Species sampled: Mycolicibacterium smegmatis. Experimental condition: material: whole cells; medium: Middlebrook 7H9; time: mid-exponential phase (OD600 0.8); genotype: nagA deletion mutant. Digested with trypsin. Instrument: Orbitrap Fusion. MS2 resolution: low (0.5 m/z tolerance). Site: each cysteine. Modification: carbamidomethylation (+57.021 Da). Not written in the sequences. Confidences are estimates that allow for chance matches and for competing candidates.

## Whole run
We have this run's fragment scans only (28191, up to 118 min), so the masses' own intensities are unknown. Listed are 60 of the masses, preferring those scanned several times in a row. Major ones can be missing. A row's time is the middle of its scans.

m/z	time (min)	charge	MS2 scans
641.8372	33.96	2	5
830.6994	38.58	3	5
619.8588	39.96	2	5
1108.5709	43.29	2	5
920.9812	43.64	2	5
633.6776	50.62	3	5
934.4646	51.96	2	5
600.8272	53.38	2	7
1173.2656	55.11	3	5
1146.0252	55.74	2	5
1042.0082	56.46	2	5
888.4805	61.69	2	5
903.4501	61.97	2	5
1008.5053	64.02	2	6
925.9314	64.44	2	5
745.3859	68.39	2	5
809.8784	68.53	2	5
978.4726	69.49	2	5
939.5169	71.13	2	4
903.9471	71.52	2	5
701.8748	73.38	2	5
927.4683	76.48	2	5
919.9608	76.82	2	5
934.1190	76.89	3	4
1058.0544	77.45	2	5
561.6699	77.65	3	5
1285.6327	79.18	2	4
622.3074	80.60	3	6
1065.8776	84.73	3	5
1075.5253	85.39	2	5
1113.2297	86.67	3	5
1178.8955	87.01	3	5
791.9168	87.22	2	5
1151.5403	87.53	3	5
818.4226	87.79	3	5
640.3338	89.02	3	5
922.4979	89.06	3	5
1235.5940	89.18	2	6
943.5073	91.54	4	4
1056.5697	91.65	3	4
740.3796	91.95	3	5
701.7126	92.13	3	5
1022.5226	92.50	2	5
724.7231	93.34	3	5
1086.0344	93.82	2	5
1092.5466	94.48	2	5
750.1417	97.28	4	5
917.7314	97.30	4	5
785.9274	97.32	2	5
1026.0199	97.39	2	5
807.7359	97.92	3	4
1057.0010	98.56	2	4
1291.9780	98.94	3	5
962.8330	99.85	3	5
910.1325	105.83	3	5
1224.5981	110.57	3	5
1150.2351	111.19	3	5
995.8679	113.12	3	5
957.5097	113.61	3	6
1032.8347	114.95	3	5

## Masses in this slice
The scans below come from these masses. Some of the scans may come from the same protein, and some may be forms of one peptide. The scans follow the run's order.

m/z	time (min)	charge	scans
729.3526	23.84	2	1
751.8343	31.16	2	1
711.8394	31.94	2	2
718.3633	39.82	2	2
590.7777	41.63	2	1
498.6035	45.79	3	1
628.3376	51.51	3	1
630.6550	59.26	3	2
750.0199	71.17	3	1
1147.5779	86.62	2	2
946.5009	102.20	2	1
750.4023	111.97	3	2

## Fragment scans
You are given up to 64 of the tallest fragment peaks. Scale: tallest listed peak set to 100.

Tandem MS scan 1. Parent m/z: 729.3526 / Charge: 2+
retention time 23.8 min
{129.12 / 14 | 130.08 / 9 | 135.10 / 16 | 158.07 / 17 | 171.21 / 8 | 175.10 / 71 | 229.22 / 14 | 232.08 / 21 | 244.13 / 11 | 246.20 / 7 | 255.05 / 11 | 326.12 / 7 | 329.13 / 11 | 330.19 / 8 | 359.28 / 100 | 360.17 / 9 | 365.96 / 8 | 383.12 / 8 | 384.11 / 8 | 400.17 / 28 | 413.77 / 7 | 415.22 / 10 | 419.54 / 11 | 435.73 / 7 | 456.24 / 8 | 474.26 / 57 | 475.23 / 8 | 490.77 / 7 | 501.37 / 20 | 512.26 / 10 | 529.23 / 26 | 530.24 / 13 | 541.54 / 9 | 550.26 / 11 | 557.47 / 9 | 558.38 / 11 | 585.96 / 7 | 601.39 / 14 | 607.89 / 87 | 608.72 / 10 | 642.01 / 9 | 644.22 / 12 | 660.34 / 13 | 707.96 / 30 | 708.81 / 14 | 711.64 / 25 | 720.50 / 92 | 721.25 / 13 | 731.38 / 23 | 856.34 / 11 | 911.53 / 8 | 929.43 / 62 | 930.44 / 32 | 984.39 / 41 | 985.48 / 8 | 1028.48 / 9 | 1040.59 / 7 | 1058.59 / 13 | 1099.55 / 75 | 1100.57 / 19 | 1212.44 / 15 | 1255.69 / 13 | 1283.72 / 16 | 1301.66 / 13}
Call: GADREPATADDLAR (almost certain, 99%)
Protein: Amidohydrolase family protein (MSMEG_0883, A0QQU8)
Fragment annotation:
{129.12 / 14 b2 | 130.08 / 9 ? | 135.10 / 16 ? | 158.07 / 17 y1-NH3 | 171.21 / 8 ? | 175.10 / 71 y1 | 229.22 / 14 ? | 232.08 / 21 ? | 244.13 / 11 b3 | 246.20 / 7 y2 | 255.05 / 11 ? | 326.12 / 7 ? | 329.13 / 11 ? | 330.19 / 8 ? | 359.28 / 100 y3 | 360.17 / 9 y3 M+1 | 365.96 / 8 ? | 383.12 / 8 b4-NH3 | 384.11 / 8 ? | 400.17 / 28 b4 | 413.77 / 7 ? | 415.22 / 10 ? | 419.54 / 11 ? | 435.73 / 7 ? | 456.24 / 8 y4-H2O or y9-H2O^2+ | 474.26 / 57 y4 | 475.23 / 8 y4 M+1 | 490.77 / 7 ? | 501.37 / 20 ? | 512.26 / 10 b5-NH3 | 529.23 / 26 b5 | 530.24 / 13 ? | 541.54 / 9 ? | 550.26 / 11 b11^2+ | 557.47 / 9 ? | 558.38 / 11 ? | 585.96 / 7 ? | 601.39 / 14 ? | 607.89 / 87 y11^2+ | 608.72 / 10 ? | 642.01 / 9 ? | 644.22 / 12 ? | 660.34 / 13 y6 | 707.96 / 30 ? | 708.81 / 14 ? | 711.64 / 25 ? | 720.50 / 92 precursor-H2O^2+ | 721.25 / 13 ? | 731.38 / 23 ? | 856.34 / 11 ? | 911.53 / 8 ? | 929.43 / 62 y9 | 930.44 / 32 y9 M+1 | 984.39 / 41 b10 | 985.48 / 8 b10 M+1 | 1028.48 / 9 ? | 1040.59 / 7 y10-H2O | 1058.59 / 13 y10 | 1099.55 / 75 b11 | 1100.57 / 19 b11 M+1 | 1212.44 / 15 b12 | 1255.69 / 13 ? | 1283.72 / 16 b13 | 1301.66 / 13 ?}

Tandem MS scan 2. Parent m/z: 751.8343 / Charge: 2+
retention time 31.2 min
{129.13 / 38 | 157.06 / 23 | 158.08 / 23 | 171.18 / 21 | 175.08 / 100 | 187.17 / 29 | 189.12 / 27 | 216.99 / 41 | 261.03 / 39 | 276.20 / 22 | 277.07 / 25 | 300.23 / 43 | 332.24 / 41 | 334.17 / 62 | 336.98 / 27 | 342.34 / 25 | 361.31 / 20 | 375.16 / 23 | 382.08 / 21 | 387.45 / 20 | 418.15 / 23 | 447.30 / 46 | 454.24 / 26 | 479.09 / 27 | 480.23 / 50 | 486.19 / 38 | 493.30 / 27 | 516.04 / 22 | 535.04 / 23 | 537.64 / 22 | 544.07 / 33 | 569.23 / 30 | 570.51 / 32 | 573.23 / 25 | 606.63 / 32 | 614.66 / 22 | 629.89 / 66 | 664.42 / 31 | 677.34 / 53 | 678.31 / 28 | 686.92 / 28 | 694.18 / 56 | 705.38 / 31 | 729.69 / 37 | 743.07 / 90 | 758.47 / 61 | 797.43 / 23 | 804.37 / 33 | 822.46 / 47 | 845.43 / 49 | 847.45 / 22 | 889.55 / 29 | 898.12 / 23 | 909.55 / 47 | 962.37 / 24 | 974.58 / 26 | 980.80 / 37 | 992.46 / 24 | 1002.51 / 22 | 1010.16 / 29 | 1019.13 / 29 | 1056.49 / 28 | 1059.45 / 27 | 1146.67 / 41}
Call: LGEM[Oxidation]FSGAGSAM[Oxidation]AGGK (almost certain, 99%)
Protein: Hydrolase (MSMEI_1913, I7FA22)
Fragment annotation:
{129.13 / 38 y1-H2O | 157.06 / 23 ? | 158.08 / 23 ? | 171.18 / 21 b2 | 175.08 / 100 ? | 187.17 / 29 y2-NH3 | 189.12 / 27 ? | 216.99 / 41 ? | 261.03 / 39 ? | 276.20 / 22 ? | 277.07 / 25 ? | 300.23 / 43 b3 | 332.24 / 41 y4 | 334.17 / 62 ? | 336.98 / 27 ? | 342.34 / 25 ? | 361.31 / 20 ? | 375.16 / 23 ? | 382.08 / 21 ? | 387.45 / 20 ? | 418.15 / 23 ? | 447.30 / 46 b4 | 454.24 / 26 ? | 479.09 / 27 ? | 480.23 / 50 ? | 486.19 / 38 ? | 493.30 / 27 ? | 516.04 / 22 ? | 535.04 / 23 ? | 537.64 / 22 ? | 544.07 / 33 ? | 569.23 / 30 ? | 570.51 / 32 ? | 573.23 / 25 ? | 606.63 / 32 ? | 614.66 / 22 ? | 629.89 / 66 ? | 664.42 / 31 ? | 677.34 / 53 ? | 678.31 / 28 ? | 686.92 / 28 ? | 694.18 / 56 ? | 705.38 / 31 ? | 729.69 / 37 ? | 743.07 / 90 precursor-H2O^2+ | 758.47 / 61 ? | 797.43 / 23 ? | 804.37 / 33 ? | 822.46 / 47 y10 | 845.43 / 49 ? | 847.45 / 22 ? | 889.55 / 29 ? | 898.12 / 23 ? | 909.55 / 47 y11 | 962.37 / 24 ? | 974.58 / 26 ? | 980.80 / 37 ? | 992.46 / 24 ? | 1002.51 / 22 ? | 1010.16 / 29 ? | 1019.13 / 29 ? | 1056.49 / 28 y12 | 1059.45 / 27 ? | 1146.67 / 41 ?}

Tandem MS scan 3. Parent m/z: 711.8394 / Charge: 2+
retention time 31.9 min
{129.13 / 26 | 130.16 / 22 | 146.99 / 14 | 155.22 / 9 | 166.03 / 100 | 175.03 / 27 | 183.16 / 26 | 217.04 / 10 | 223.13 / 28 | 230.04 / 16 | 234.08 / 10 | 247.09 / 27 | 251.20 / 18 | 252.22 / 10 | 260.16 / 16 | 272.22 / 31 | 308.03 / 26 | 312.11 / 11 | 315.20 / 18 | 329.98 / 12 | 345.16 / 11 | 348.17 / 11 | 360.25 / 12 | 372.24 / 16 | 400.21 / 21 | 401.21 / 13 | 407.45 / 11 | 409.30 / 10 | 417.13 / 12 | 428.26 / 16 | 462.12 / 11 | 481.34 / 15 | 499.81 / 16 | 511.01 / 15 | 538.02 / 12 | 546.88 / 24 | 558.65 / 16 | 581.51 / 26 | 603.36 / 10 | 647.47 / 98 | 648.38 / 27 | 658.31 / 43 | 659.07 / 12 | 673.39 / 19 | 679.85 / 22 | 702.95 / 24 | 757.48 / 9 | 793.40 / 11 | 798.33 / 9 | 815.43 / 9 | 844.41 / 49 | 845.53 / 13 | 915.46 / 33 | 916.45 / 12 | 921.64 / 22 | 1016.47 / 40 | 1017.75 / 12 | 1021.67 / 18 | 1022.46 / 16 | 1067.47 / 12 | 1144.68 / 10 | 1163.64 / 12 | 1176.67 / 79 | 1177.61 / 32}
Call: VM[Oxidation]CTASVTEGVPR (almost certain, 99%)
Protein: Ribonuclease PH (rph, A0R1W8)
Fragment annotation:
{129.13 / 26 ? | 130.16 / 22 ? | 146.99 / 14 ? | 155.22 / 9 ? | 166.03 / 100 ? | 175.03 / 27 y1 | 183.16 / 26 ? | 217.04 / 10 ? | 223.13 / 28 ? | 230.04 / 16 ? | 234.08 / 10 ? | 247.09 / 27 b2 | 251.20 / 18 ? | 252.22 / 10 ? | 260.16 / 16 ? | 272.22 / 31 y2 | 308.03 / 26 ? | 312.11 / 11 ? | 315.20 / 18 ? | 329.98 / 12 ? | 345.16 / 11 ? | 348.17 / 11 ? | 360.25 / 12 ? | 372.24 / 16 ? | 400.21 / 21 ? | 401.21 / 13 ? | 407.45 / 11 ? | 409.30 / 10 ? | 417.13 / 12 ? | 428.26 / 16 y4 | 462.12 / 11 ? | 481.34 / 15 ? | 499.81 / 16 ? | 511.01 / 15 ? | 538.02 / 12 ? | 546.88 / 24 ? | 558.65 / 16 ? | 581.51 / 26 ? | 603.36 / 10 ? | 647.47 / 98 ? | 648.38 / 27 ? | 658.31 / 43 y6 | 659.07 / 12 ? | 673.39 / 19 ? | 679.85 / 22 ? | 702.95 / 24 precursor-H2O^2+ | 757.48 / 9 y7 | 793.40 / 11 ? | 798.33 / 9 ? | 815.43 / 9 ? | 844.41 / 49 y8 | 845.53 / 13 y8 M+1 | 915.46 / 33 y9 | 916.45 / 12 y9 M+1 | 921.64 / 22 ? | 1016.47 / 40 y10 | 1017.75 / 12 ? | 1021.67 / 18 ? | 1022.46 / 16 ? | 1067.47 / 12 ? | 1144.68 / 10 ? | 1163.64 / 12 ? | 1176.67 / 79 y11 | 1177.61 / 32 y11 M+1}

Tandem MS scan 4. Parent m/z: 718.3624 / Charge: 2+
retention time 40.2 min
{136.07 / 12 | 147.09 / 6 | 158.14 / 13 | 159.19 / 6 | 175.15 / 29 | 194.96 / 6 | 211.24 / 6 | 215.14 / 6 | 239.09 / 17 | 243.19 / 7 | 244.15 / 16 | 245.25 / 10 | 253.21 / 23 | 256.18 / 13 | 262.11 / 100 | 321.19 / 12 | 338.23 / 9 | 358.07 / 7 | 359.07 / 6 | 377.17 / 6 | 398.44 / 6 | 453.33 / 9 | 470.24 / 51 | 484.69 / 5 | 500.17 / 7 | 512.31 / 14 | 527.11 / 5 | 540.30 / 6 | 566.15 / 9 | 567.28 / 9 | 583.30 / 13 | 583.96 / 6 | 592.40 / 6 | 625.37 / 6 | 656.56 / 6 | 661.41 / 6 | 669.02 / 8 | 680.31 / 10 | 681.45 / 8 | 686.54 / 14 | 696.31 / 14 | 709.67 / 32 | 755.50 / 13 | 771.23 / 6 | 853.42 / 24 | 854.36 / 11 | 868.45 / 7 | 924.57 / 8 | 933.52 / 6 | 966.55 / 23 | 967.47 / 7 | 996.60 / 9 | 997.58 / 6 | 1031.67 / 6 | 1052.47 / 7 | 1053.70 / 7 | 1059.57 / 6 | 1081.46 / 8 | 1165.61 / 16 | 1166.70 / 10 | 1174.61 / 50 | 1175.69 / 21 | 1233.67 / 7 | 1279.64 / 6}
Call: VRVDLPYSEDSR (almost certain, 99%)
Protein: Ribonuclease PH (rph, A0R1W8)
Fragment annotation:
{136.07 / 12 Y immonium | 147.09 / 6 ? | 158.14 / 13 y1-NH3 | 159.19 / 6 ? | 175.15 / 29 y1 | 194.96 / 6 ? | 211.24 / 6 ? | 215.14 / 6 ? | 239.09 / 17 b2-NH3 | 243.19 / 7 ? | 244.15 / 16 y2-H2O | 245.25 / 10 ? | 253.21 / 23 ? | 256.18 / 13 b2 | 262.11 / 100 y2 | 321.19 / 12 ? | 338.23 / 9 b3-NH3 | 358.07 / 7 ? | 359.07 / 6 ? | 377.17 / 6 y3 | 398.44 / 6 ? | 453.33 / 9 b4-NH3 | 470.24 / 51 b4 | 484.69 / 5 ? | 500.17 / 7 ? | 512.31 / 14 ? | 527.11 / 5 ? | 540.30 / 6 ? | 566.15 / 9 ? | 567.28 / 9 ? | 583.30 / 13 b5 | 583.96 / 6 ? | 592.40 / 6 ? | 625.37 / 6 ? | 656.56 / 6 ? | 661.41 / 6 ? | 669.02 / 8 y11^2+ | 680.31 / 10 b6 | 681.45 / 8 ? | 686.54 / 14 ? | 696.31 / 14 ? | 709.67 / 32 precursor-H2O^2+ | 755.50 / 13 ? | 771.23 / 6 ? | 853.42 / 24 y7 | 854.36 / 11 y7 M+1 | 868.45 / 7 ? | 924.57 / 8 ? | 933.52 / 6 ? | 966.55 / 23 y8 | 967.47 / 7 y8 M+1 | 996.60 / 9 ? | 997.58 / 6 ? | 1031.67 / 6 ? | 1052.47 / 7 ? | 1053.70 / 7 ? | 1059.57 / 6 b9 | 1081.46 / 8 y9 | 1165.61 / 16 ? | 1166.70 / 10 ? | 1174.61 / 50 b10 | 1175.69 / 21 b10 M+1 | 1233.67 / 7 a11 | 1279.64 / 6 ?}

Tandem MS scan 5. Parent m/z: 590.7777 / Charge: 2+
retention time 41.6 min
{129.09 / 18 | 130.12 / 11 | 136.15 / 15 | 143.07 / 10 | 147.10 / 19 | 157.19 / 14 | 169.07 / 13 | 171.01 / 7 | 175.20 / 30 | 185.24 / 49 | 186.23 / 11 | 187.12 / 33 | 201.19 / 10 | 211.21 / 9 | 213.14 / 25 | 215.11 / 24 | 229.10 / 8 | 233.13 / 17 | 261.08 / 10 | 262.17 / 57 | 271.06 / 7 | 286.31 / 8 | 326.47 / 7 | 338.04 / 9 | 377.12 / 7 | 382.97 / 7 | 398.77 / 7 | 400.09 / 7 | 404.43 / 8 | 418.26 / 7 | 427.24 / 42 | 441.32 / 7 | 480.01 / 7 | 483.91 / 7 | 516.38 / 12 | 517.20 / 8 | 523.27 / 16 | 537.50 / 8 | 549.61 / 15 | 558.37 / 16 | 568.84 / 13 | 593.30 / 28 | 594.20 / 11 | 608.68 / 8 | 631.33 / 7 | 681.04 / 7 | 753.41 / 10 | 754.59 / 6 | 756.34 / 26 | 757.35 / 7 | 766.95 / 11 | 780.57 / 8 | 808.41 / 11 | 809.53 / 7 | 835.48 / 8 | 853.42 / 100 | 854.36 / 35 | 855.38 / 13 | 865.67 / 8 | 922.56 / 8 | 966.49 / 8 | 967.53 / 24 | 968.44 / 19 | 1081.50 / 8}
Against scan 4, the neutral mass is about 255.17 Da lighter. Recurring here: scan 4's y1, y2, y3, y7, y8 and y9. Moved by the same mass: scan 4's b4 to 215.11 (b2 here).
Call: VDLPYSEDSR (almost certain, 99%)
Protein: Ribonuclease PH (rph, A0R1W8)
Fragment annotation:
{129.09 / 18 ? | 130.12 / 11 ? | 136.15 / 15 Y immonium | 143.07 / 10 ? | 147.10 / 19 ? | 157.19 / 14 y1-H2O | 169.07 / 13 ? | 171.01 / 7 ? | 175.20 / 30 y1 | 185.24 / 49 ? | 186.23 / 11 ? | 187.12 / 33 a2 | 201.19 / 10 ? | 211.21 / 9 ? | 213.14 / 25 ? | 215.11 / 24 b2 | 229.10 / 8 ? | 233.13 / 17 ? | 261.08 / 10 ? | 262.17 / 57 y2 | 271.06 / 7 ? | 286.31 / 8 ? | 326.47 / 7 ? | 338.04 / 9 ? | 377.12 / 7 y3 | 382.97 / 7 ? | 398.77 / 7 ? | 400.09 / 7 ? | 404.43 / 8 ? | 418.26 / 7 y7-H2O^2+ | 427.24 / 42 y7^2+ | 441.32 / 7 ? | 480.01 / 7 ? | 483.91 / 7 y8^2+ | 516.38 / 12 ? | 517.20 / 8 ? | 523.27 / 16 ? | 537.50 / 8 ? | 549.61 / 15 ? | 558.37 / 16 ? | 568.84 / 13 ? | 593.30 / 28 y5 | 594.20 / 11 y5 M+1 | 608.68 / 8 ? | 631.33 / 7 ? | 681.04 / 7 ? | 753.41 / 10 ? | 754.59 / 6 ? | 756.34 / 26 y6 | 757.35 / 7 y6 M+1 | 766.95 / 11 ? | 780.57 / 8 ? | 808.41 / 11 ? | 809.53 / 7 ? | 835.48 / 8 y7-H2O | 853.42 / 100 y7 | 854.36 / 35 y7 M+1 | 855.38 / 13 ? | 865.67 / 8 ? | 922.56 / 8 ? | 966.49 / 8 y8 | 967.53 / 24 ? | 968.44 / 19 ? | 1081.50 / 8 y9}

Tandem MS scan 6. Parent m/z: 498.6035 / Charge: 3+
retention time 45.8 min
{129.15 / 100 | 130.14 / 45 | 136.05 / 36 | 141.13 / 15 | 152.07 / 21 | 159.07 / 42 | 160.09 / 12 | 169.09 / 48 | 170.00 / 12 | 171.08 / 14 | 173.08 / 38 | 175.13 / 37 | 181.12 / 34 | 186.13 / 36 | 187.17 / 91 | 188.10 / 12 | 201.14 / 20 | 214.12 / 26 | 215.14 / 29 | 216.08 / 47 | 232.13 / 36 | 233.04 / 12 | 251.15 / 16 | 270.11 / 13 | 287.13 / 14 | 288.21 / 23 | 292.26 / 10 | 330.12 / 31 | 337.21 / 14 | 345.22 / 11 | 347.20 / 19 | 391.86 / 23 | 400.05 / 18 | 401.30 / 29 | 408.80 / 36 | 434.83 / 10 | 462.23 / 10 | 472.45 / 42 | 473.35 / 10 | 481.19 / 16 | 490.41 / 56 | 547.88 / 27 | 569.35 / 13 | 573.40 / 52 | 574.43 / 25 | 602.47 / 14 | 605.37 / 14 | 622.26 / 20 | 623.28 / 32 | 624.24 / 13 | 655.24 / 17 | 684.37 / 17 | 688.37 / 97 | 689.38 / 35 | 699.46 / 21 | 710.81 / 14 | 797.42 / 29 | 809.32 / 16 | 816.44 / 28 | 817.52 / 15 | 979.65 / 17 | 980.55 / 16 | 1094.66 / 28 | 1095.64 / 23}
Call: GQTIDYKDTALLR (almost certain, 99%)
Protein: Small ribosomal subunit protein bS18B (rpsR2, A0R7F7)
Fragment annotation:
{129.15 / 100 ? | 130.14 / 45 ? | 136.05 / 36 Y immonium | 141.13 / 15 ? | 152.07 / 21 ? | 159.07 / 42 ? | 160.09 / 12 ? | 169.09 / 48 b2-NH3 | 170.00 / 12 ? | 171.08 / 14 ? | 173.08 / 38 ? | 175.13 / 37 y1 | 181.12 / 34 ? | 186.13 / 36 b2 | 187.17 / 91 ? | 188.10 / 12 ? | 201.14 / 20 ? | 214.12 / 26 ? | 215.14 / 29 ? | 216.08 / 47 ? | 232.13 / 36 ? | 233.04 / 12 ? | 251.15 / 16 ? | 270.11 / 13 b3-NH3 | 287.13 / 14 b3 | 288.21 / 23 y2 | 292.26 / 10 ? | 330.12 / 31 ? | 337.21 / 14 ? | 345.22 / 11 ? | 347.20 / 19 ? | 391.86 / 23 ? | 400.05 / 18 ? | 401.30 / 29 y3 | 408.80 / 36 y7^2+ | 434.83 / 10 ? | 462.23 / 10 ? | 472.45 / 42 y4 | 473.35 / 10 y4 M+1 | 481.19 / 16 ? | 490.41 / 56 y8^2+ | 547.88 / 27 ? | 569.35 / 13 ? | 573.40 / 52 y5 | 574.43 / 25 y5 M+1 | 602.47 / 14 ? | 605.37 / 14 ? | 622.26 / 20 ? | 623.28 / 32 ? | 624.24 / 13 ? | 655.24 / 17 ? | 684.37 / 17 ? | 688.37 / 97 y6 | 689.38 / 35 y6 M+1 | 699.46 / 21 ? | 710.81 / 14 ? | 797.42 / 29 ? | 809.32 / 16 ? | 816.44 / 28 y7 | 817.52 / 15 y7 M+1 | 979.65 / 17 y8 | 980.55 / 16 ? | 1094.66 / 28 y9 | 1095.64 / 23 y9 M+1}

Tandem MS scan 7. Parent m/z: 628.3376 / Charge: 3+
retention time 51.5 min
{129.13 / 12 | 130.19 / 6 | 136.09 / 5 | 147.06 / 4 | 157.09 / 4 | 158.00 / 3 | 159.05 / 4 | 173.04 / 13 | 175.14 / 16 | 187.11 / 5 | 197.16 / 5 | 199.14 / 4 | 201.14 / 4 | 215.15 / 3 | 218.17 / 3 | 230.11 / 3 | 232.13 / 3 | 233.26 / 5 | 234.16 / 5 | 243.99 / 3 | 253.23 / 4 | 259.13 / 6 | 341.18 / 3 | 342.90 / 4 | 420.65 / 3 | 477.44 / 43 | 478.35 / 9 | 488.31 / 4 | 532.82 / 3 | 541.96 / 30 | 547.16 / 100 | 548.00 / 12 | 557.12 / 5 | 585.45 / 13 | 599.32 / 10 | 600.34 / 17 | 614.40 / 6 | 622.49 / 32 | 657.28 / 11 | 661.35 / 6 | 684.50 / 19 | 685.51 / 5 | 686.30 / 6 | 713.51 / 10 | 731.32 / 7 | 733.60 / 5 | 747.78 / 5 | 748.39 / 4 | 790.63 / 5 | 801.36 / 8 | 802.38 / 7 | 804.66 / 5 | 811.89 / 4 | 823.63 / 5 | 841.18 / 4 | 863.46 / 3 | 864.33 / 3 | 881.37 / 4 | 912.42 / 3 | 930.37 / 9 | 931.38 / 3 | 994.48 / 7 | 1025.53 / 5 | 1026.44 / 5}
Call: EDGRLDDELRPVVITR (almost certain, 99%)
Protein: Ribonuclease PH (rph, A0R1W8)
Fragment annotation:
{129.13 / 12 ? | 130.19 / 6 ? | 136.09 / 5 ? | 147.06 / 4 ? | 157.09 / 4 y1-H2O | 158.00 / 3 ? | 159.05 / 4 ? | 173.04 / 13 ? | 175.14 / 16 y1 | 187.11 / 5 ? | 197.16 / 5 ? | 199.14 / 4 ? | 201.14 / 4 ? | 215.15 / 3 ? | 218.17 / 3 ? | 230.11 / 3 ? | 232.13 / 3 ? | 233.26 / 5 ? | 234.16 / 5 ? | 243.99 / 3 ? | 253.23 / 4 ? | 259.13 / 6 y2-NH3 | 341.18 / 3 ? | 342.90 / 4 ? | 420.65 / 3 ? | 477.44 / 43 y8^2+ | 478.35 / 9 ? | 488.31 / 4 y4 | 532.82 / 3 ? | 541.96 / 30 y9^2+ | 547.16 / 100 y14^3+ | 548.00 / 12 ? | 557.12 / 5 ? | 585.45 / 13 y15^3+ | 599.32 / 10 y10^2+ | 600.34 / 17 b10^2+ | 614.40 / 6 ? | 622.49 / 32 precursor-H2O^3+ | 657.28 / 11 y11^2+ | 661.35 / 6 ? | 684.50 / 19 y6 | 685.51 / 5 y6 M+1 | 686.30 / 6 b6 | 713.51 / 10 y12^2+ | 731.32 / 7 ? | 733.60 / 5 ? | 747.78 / 5 ? | 748.39 / 4 ? | 790.63 / 5 ? | 801.36 / 8 b7 | 802.38 / 7 ? | 804.66 / 5 ? | 811.89 / 4 ? | 823.63 / 5 ? | 841.18 / 4 ? | 863.46 / 3 ? | 864.33 / 3 ? | 881.37 / 4 ? | 912.42 / 3 b8-H2O | 930.37 / 9 b8 | 931.38 / 3 b8 M+1 | 994.48 / 7 ? | 1025.53 / 5 ? | 1026.44 / 5 b9-NH3}

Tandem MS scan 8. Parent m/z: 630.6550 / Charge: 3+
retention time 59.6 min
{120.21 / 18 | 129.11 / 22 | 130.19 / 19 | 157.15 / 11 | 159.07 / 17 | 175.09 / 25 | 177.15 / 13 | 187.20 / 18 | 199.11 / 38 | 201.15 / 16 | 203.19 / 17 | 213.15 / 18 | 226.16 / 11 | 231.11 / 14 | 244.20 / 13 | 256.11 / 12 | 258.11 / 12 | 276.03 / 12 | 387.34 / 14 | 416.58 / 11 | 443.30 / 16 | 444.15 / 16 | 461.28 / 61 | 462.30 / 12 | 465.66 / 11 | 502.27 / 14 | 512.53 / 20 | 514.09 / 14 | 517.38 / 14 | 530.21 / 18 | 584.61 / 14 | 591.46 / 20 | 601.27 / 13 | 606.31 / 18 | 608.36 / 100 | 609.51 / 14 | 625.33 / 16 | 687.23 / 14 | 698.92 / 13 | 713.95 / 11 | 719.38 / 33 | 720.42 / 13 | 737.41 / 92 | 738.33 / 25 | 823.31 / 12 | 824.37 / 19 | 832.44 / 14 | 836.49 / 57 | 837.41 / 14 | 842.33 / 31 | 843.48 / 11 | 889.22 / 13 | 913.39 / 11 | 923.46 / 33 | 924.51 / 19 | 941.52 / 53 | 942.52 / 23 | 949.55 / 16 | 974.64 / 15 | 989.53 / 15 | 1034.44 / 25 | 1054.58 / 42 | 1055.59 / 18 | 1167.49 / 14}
Call: GFTSHPAGSVLVEFGQTR (almost certain, 99%)
Protein: Ribonuclease PH (rph, A0R1W8)
Fragment annotation:
{120.21 / 18 F immonium | 129.11 / 22 ? | 130.19 / 19 ? | 157.15 / 11 y1-H2O | 159.07 / 17 ? | 175.09 / 25 y1 | 177.15 / 13 a2 | 187.20 / 18 b2-H2O | 199.11 / 38 ? | 201.15 / 16 ? | 203.19 / 17 ? | 213.15 / 18 ? | 226.16 / 11 ? | 231.11 / 14 ? | 244.20 / 13 ? | 256.11 / 12 ? | 258.11 / 12 ? | 276.03 / 12 ? | 387.34 / 14 ? | 416.58 / 11 ? | 443.30 / 16 y4-H2O | 444.15 / 16 ? | 461.28 / 61 y4 | 462.30 / 12 y4 M+1 | 465.66 / 11 ? | 502.27 / 14 a5 | 512.53 / 20 ? | 514.09 / 14 ? | 517.38 / 14 ? | 530.21 / 18 b5 | 584.61 / 14 ? | 591.46 / 20 ? | 601.27 / 13 ? | 606.31 / 18 ? | 608.36 / 100 y5 | 609.51 / 14 y5 M+1 | 625.33 / 16 ? | 687.23 / 14 ? | 698.92 / 13 ? | 713.95 / 11 ? | 719.38 / 33 y6-H2O | 720.42 / 13 y6-H2O M+1 | 737.41 / 92 y6 | 738.33 / 25 y6 M+1 | 823.31 / 12 ? | 824.37 / 19 b9-H2O | 832.44 / 14 ? | 836.49 / 57 y7 | 837.41 / 14 y7 M+1 | 842.33 / 31 b9 | 843.48 / 11 ? | 889.22 / 13 ? | 913.39 / 11 ? | 923.46 / 33 b10-H2O | 924.51 / 19 b10-H2O M+1 | 941.52 / 53 b10 | 942.52 / 23 b10 M+1 | 949.55 / 16 y8 | 974.64 / 15 ? | 989.53 / 15 ? | 1034.44 / 25 ? | 1054.58 / 42 b11 | 1055.59 / 18 b11 M+1 | 1167.49 / 14 ?}

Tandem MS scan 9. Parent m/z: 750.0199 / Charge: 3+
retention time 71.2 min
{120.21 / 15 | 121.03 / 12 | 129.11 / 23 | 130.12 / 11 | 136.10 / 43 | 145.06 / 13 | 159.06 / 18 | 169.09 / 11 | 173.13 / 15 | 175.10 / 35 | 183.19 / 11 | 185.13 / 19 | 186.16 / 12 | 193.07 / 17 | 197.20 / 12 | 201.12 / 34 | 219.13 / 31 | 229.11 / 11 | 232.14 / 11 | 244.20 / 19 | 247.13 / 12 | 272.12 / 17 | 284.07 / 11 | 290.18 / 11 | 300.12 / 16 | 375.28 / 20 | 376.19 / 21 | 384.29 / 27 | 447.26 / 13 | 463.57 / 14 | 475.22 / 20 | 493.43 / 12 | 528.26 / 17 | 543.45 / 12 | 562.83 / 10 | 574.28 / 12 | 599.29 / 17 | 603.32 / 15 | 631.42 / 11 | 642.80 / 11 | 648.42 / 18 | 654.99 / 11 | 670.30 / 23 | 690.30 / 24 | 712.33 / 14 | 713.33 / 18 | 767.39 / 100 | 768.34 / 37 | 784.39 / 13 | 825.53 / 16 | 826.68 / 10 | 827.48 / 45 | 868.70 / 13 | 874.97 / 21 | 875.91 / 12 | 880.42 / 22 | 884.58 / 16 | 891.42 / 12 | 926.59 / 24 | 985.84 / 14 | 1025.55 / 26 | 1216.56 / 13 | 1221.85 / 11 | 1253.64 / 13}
Call: GSGQGWLTAEYAM[Oxidation]LPAATHDR (almost certain, 99%)
Protein: Ribonuclease PH (rph, A0R1W8)
Fragment annotation:
{120.21 / 15 ? | 121.03 / 12 ? | 129.11 / 23 ? | 130.12 / 11 ? | 136.10 / 43 Y immonium | 145.06 / 13 b2 | 159.06 / 18 W immonium | 169.09 / 11 ? | 173.13 / 15 ? | 175.10 / 35 y1 | 183.19 / 11 ? | 185.13 / 19 ? | 186.16 / 12 ? | 193.07 / 17 ? | 197.20 / 12 ? | 201.12 / 34 ? | 219.13 / 31 ? | 229.11 / 11 ? | 232.14 / 11 ? | 244.20 / 19 ? | 247.13 / 12 ? | 272.12 / 17 y2-H2O | 284.07 / 11 ? | 290.18 / 11 y2 | 300.12 / 16 y5^2+ | 375.28 / 20 ? | 376.19 / 21 ? | 384.29 / 27 y7^2+ | 447.26 / 13 ? | 463.57 / 14 ? | 475.22 / 20 ? | 493.43 / 12 ? | 528.26 / 17 y4 | 543.45 / 12 ? | 562.83 / 10 ? | 574.28 / 12 ? | 599.29 / 17 y5 | 603.32 / 15 ? | 631.42 / 11 y11^2+ | 642.80 / 11 ? | 648.42 / 18 ? | 654.99 / 11 ? | 670.30 / 23 y6 | 690.30 / 24 ? | 712.33 / 14 ? | 713.33 / 18 ? | 767.39 / 100 y7 | 768.34 / 37 y7 M+1 | 784.39 / 13 ? | 825.53 / 16 b16^2+ | 826.68 / 10 ? | 827.48 / 45 ? | 868.70 / 13 ? | 874.97 / 21 ? | 875.91 / 12 ? | 880.42 / 22 y8 | 884.58 / 16 ? | 891.42 / 12 ? | 926.59 / 24 ? | 985.84 / 14 ? | 1025.55 / 26 ? | 1216.56 / 13 ? | 1221.85 / 11 ? | 1253.64 / 13 ?}

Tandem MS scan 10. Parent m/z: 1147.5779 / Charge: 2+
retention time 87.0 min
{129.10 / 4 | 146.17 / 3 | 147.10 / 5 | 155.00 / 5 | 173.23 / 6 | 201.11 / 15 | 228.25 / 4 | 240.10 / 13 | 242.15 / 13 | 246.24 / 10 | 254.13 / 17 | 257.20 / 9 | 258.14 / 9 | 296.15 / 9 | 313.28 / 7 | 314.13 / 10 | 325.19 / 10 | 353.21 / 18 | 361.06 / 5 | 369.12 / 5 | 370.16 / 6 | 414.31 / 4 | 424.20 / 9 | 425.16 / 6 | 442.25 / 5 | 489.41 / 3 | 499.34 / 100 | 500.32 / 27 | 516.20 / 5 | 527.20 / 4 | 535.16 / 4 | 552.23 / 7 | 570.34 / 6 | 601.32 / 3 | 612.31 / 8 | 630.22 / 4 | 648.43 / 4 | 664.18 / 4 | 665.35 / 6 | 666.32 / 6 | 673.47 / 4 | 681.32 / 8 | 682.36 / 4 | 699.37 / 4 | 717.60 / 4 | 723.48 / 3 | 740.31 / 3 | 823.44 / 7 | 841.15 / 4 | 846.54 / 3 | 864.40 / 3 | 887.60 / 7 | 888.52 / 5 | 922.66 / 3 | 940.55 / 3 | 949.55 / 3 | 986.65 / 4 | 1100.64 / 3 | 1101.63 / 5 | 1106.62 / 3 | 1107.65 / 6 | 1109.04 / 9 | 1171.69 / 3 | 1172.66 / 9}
Call: EALQQEFNYANVM[Oxidation]QIPGVVK (almost certain, 99%)
Protein: Large ribosomal subunit protein uL5 (rplE, A0QSG1)
Fragment annotation:
{129.10 / 4 y1-H2O | 146.17 / 3 ? | 147.10 / 5 y1 | 155.00 / 5 ? | 173.23 / 6 a2 | 201.11 / 15 b2 | 228.25 / 4 y2-H2O | 240.10 / 13 ? | 242.15 / 13 ? | 246.24 / 10 y2 | 254.13 / 17 ? | 257.20 / 9 ? | 258.14 / 9 ? | 296.15 / 9 b3-H2O | 313.28 / 7 ? | 314.13 / 10 b3 | 325.19 / 10 ? | 353.21 / 18 ? | 361.06 / 5 ? | 369.12 / 5 ? | 370.16 / 6 ? | 414.31 / 4 a4 | 424.20 / 9 b4-H2O | 425.16 / 6 ? | 442.25 / 5 b4 | 489.41 / 3 ? | 499.34 / 100 y5 | 500.32 / 27 y5 M+1 | 516.20 / 5 ? | 527.20 / 4 ? | 535.16 / 4 ? | 552.23 / 7 b5-H2O | 570.34 / 6 b5 | 601.32 / 3 ? | 612.31 / 8 y6 | 630.22 / 4 ? | 648.43 / 4 ? | 664.18 / 4 ? | 665.35 / 6 ? | 666.32 / 6 ? | 673.47 / 4 ? | 681.32 / 8 b6-H2O | 682.36 / 4 ? | 699.37 / 4 b6 | 717.60 / 4 ? | 723.48 / 3 y7-NH3 | 740.31 / 3 ? | 823.44 / 7 ? | 841.15 / 4 ? | 846.54 / 3 b7 | 864.40 / 3 ? | 887.60 / 7 y8 | 888.52 / 5 y8 M+1 | 922.66 / 3 ? | 940.55 / 3 ? | 949.55 / 3 ? | 986.65 / 4 y9 | 1100.64 / 3 y10 | 1101.63 / 5 ? | 1106.62 / 3 b9-NH3 | 1107.65 / 6 ? | 1109.04 / 9 ? | 1171.69 / 3 y11 | 1172.66 / 9 ?}

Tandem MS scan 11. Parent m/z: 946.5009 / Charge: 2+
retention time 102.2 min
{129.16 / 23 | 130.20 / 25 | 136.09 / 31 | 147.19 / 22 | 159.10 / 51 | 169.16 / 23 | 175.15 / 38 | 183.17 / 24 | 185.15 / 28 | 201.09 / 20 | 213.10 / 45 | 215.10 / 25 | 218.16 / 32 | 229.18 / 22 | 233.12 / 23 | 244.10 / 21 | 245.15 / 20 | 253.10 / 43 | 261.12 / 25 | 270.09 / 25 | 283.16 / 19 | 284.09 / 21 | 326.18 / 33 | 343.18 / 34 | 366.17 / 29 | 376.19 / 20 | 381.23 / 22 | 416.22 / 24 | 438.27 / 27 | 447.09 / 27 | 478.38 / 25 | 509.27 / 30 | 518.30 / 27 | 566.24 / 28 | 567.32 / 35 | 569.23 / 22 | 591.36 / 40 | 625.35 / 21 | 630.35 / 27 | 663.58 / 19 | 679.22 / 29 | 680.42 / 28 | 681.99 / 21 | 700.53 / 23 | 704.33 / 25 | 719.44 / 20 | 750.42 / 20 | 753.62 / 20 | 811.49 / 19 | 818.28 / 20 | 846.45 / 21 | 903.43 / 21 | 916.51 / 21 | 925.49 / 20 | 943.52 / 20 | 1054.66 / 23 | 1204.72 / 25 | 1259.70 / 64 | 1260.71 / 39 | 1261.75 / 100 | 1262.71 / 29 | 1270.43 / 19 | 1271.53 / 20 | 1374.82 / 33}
Call: M[Oxidation]LDAALGATEQLFVLQR (almost certain, 99%)
Protein: Ribonuclease PH (rph, A0R1W8)
Fragment annotation:
{129.16 / 23 ? | 130.20 / 25 ? | 136.09 / 31 ? | 147.19 / 22 ? | 159.10 / 51 ? | 169.16 / 23 ? | 175.15 / 38 y1 | 183.17 / 24 ? | 185.15 / 28 ? | 201.09 / 20 ? | 213.10 / 45 ? | 215.10 / 25 ? | 218.16 / 32 ? | 229.18 / 22 ? | 233.12 / 23 a2 | 244.10 / 21 ? | 245.15 / 20 ? | 253.10 / 43 ? | 261.12 / 25 b2 | 270.09 / 25 ? | 283.16 / 19 ? | 284.09 / 21 ? | 326.18 / 33 ? | 343.18 / 34 ? | 366.17 / 29 ? | 376.19 / 20 b3 | 381.23 / 22 ? | 416.22 / 24 y3 | 438.27 / 27 ? | 447.09 / 27 b4 | 478.38 / 25 ? | 509.27 / 30 ? | 518.30 / 27 b5 | 566.24 / 28 ? | 567.32 / 35 y9^2+ | 569.23 / 22 ? | 591.36 / 40 ? | 625.35 / 21 ? | 630.35 / 27 ? | 663.58 / 19 ? | 679.22 / 29 ? | 680.42 / 28 ? | 681.99 / 21 ? | 700.53 / 23 ? | 704.33 / 25 ? | 719.44 / 20 ? | 750.42 / 20 ? | 753.62 / 20 ? | 811.49 / 19 ? | 818.28 / 20 ? | 846.45 / 21 ? | 903.43 / 21 ? | 916.51 / 21 ? | 925.49 / 20 ? | 943.52 / 20 ? | 1054.66 / 23 ? | 1204.72 / 25 y10 | 1259.70 / 64 ? | 1260.71 / 39 ? | 1261.75 / 100 y11 | 1262.71 / 29 y11 M+1 | 1270.43 / 19 ? | 1271.53 / 20 ? | 1374.82 / 33 y12}

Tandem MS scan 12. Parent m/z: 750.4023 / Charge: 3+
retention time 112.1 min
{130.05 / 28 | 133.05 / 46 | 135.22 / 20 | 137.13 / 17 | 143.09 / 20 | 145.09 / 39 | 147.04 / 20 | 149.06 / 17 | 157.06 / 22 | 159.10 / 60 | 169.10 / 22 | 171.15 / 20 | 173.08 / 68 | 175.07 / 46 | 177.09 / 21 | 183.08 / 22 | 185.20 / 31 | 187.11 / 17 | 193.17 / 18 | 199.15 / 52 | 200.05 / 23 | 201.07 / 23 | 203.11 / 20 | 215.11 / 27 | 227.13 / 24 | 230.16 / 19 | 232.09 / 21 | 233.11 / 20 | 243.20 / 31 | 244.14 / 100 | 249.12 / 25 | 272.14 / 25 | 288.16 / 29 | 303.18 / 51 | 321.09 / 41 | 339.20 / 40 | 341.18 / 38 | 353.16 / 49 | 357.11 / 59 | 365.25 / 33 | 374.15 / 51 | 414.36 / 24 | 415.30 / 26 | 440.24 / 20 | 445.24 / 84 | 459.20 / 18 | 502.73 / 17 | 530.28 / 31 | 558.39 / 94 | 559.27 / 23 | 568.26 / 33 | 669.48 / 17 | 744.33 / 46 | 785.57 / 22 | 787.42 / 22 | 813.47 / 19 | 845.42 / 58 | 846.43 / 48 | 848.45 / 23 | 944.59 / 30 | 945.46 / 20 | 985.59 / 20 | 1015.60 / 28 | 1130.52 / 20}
Call: TAAITGAYVALSDAVTWLAAAGR (almost certain, 99%)
Protein: Ribonuclease PH (rph, A0R1W8)
Fragment annotation:
{130.05 / 28 ? | 133.05 / 46 ? | 135.22 / 20 ? | 137.13 / 17 ? | 143.09 / 20 ? | 145.09 / 39 a2 | 147.04 / 20 ? | 149.06 / 17 ? | 157.06 / 22 y1-H2O | 159.10 / 60 W immonium | 169.10 / 22 ? | 171.15 / 20 ? | 173.08 / 68 b2 | 175.07 / 46 y1 | 177.09 / 21 ? | 183.08 / 22 ? | 185.20 / 31 ? | 187.11 / 17 ? | 193.17 / 18 ? | 199.15 / 52 ? | 200.05 / 23 ? | 201.07 / 23 ? | 203.11 / 20 ? | 215.11 / 27 y2-NH3 | 227.13 / 24 ? | 230.16 / 19 ? | 232.09 / 21 y2 | 233.11 / 20 ? | 243.20 / 31 ? | 244.14 / 100 b3 | 249.12 / 25 ? | 272.14 / 25 ? | 288.16 / 29 ? | 303.18 / 51 y3 | 321.09 / 41 ? | 339.20 / 40 b4-H2O | 341.18 / 38 ? | 353.16 / 49 ? | 357.11 / 59 b4 | 365.25 / 33 ? | 374.15 / 51 y4 | 414.36 / 24 ? | 415.30 / 26 ? | 440.24 / 20 b5-H2O | 445.24 / 84 y5 | 459.20 / 18 ? | 502.73 / 17 ? | 530.28 / 31 ? | 558.39 / 94 y6 | 559.27 / 23 y6 M+1 | 568.26 / 33 b7-H2O | 669.48 / 17 ? | 744.33 / 46 y7 | 785.57 / 22 ? | 787.42 / 22 ? | 813.47 / 19 ? | 845.42 / 58 y8 | 846.43 / 48 ? | 848.45 / 23 b9 | 944.59 / 30 y9 | 945.46 / 20 y9 M+1 | 985.59 / 20 ? | 1015.60 / 28 y10 | 1130.52 / 20 y11}

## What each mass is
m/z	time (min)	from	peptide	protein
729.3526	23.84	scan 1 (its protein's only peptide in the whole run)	GADREPATADDLAR	Amidohydrolase family protein (A0QQU8) (rests on one peptide)
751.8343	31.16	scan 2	LGEM[Oxidation]FSGAGSAM[Oxidation]AGGK	Hydrolase (I7FA22)
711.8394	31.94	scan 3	VM[Oxidation]CTASVTEGVPR	rph
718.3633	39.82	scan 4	VRVDLPYSEDSR	rph
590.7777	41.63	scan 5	VDLPYSEDSR	rph
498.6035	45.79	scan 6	GQTIDYKDTALLR	rpsR2
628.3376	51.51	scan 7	EDGRLDDELRPVVITR	rph
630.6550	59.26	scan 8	GFTSHPAGSVLVEFGQTR	rph
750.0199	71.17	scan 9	GSGQGWLTAEYAM[Oxidation]LPAATHDR	rph
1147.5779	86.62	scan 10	EALQQEFNYANVM[Oxidation]QIPGVVK	rplE
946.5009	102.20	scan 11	M[Oxidation]LDAALGATEQLFVLQR	rph
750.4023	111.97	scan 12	TAAITGAYVALSDAVTWLAAAGR	rph

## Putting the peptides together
- Scans 3, 4, 5, 7, 8, 9, 11 and 12: 8 peptides of Ribonuclease PH (rph, A0R1W8). These scans cover residues 5-51, 55-75, 129-151, 174-185 and 220-236 of its 259 residues.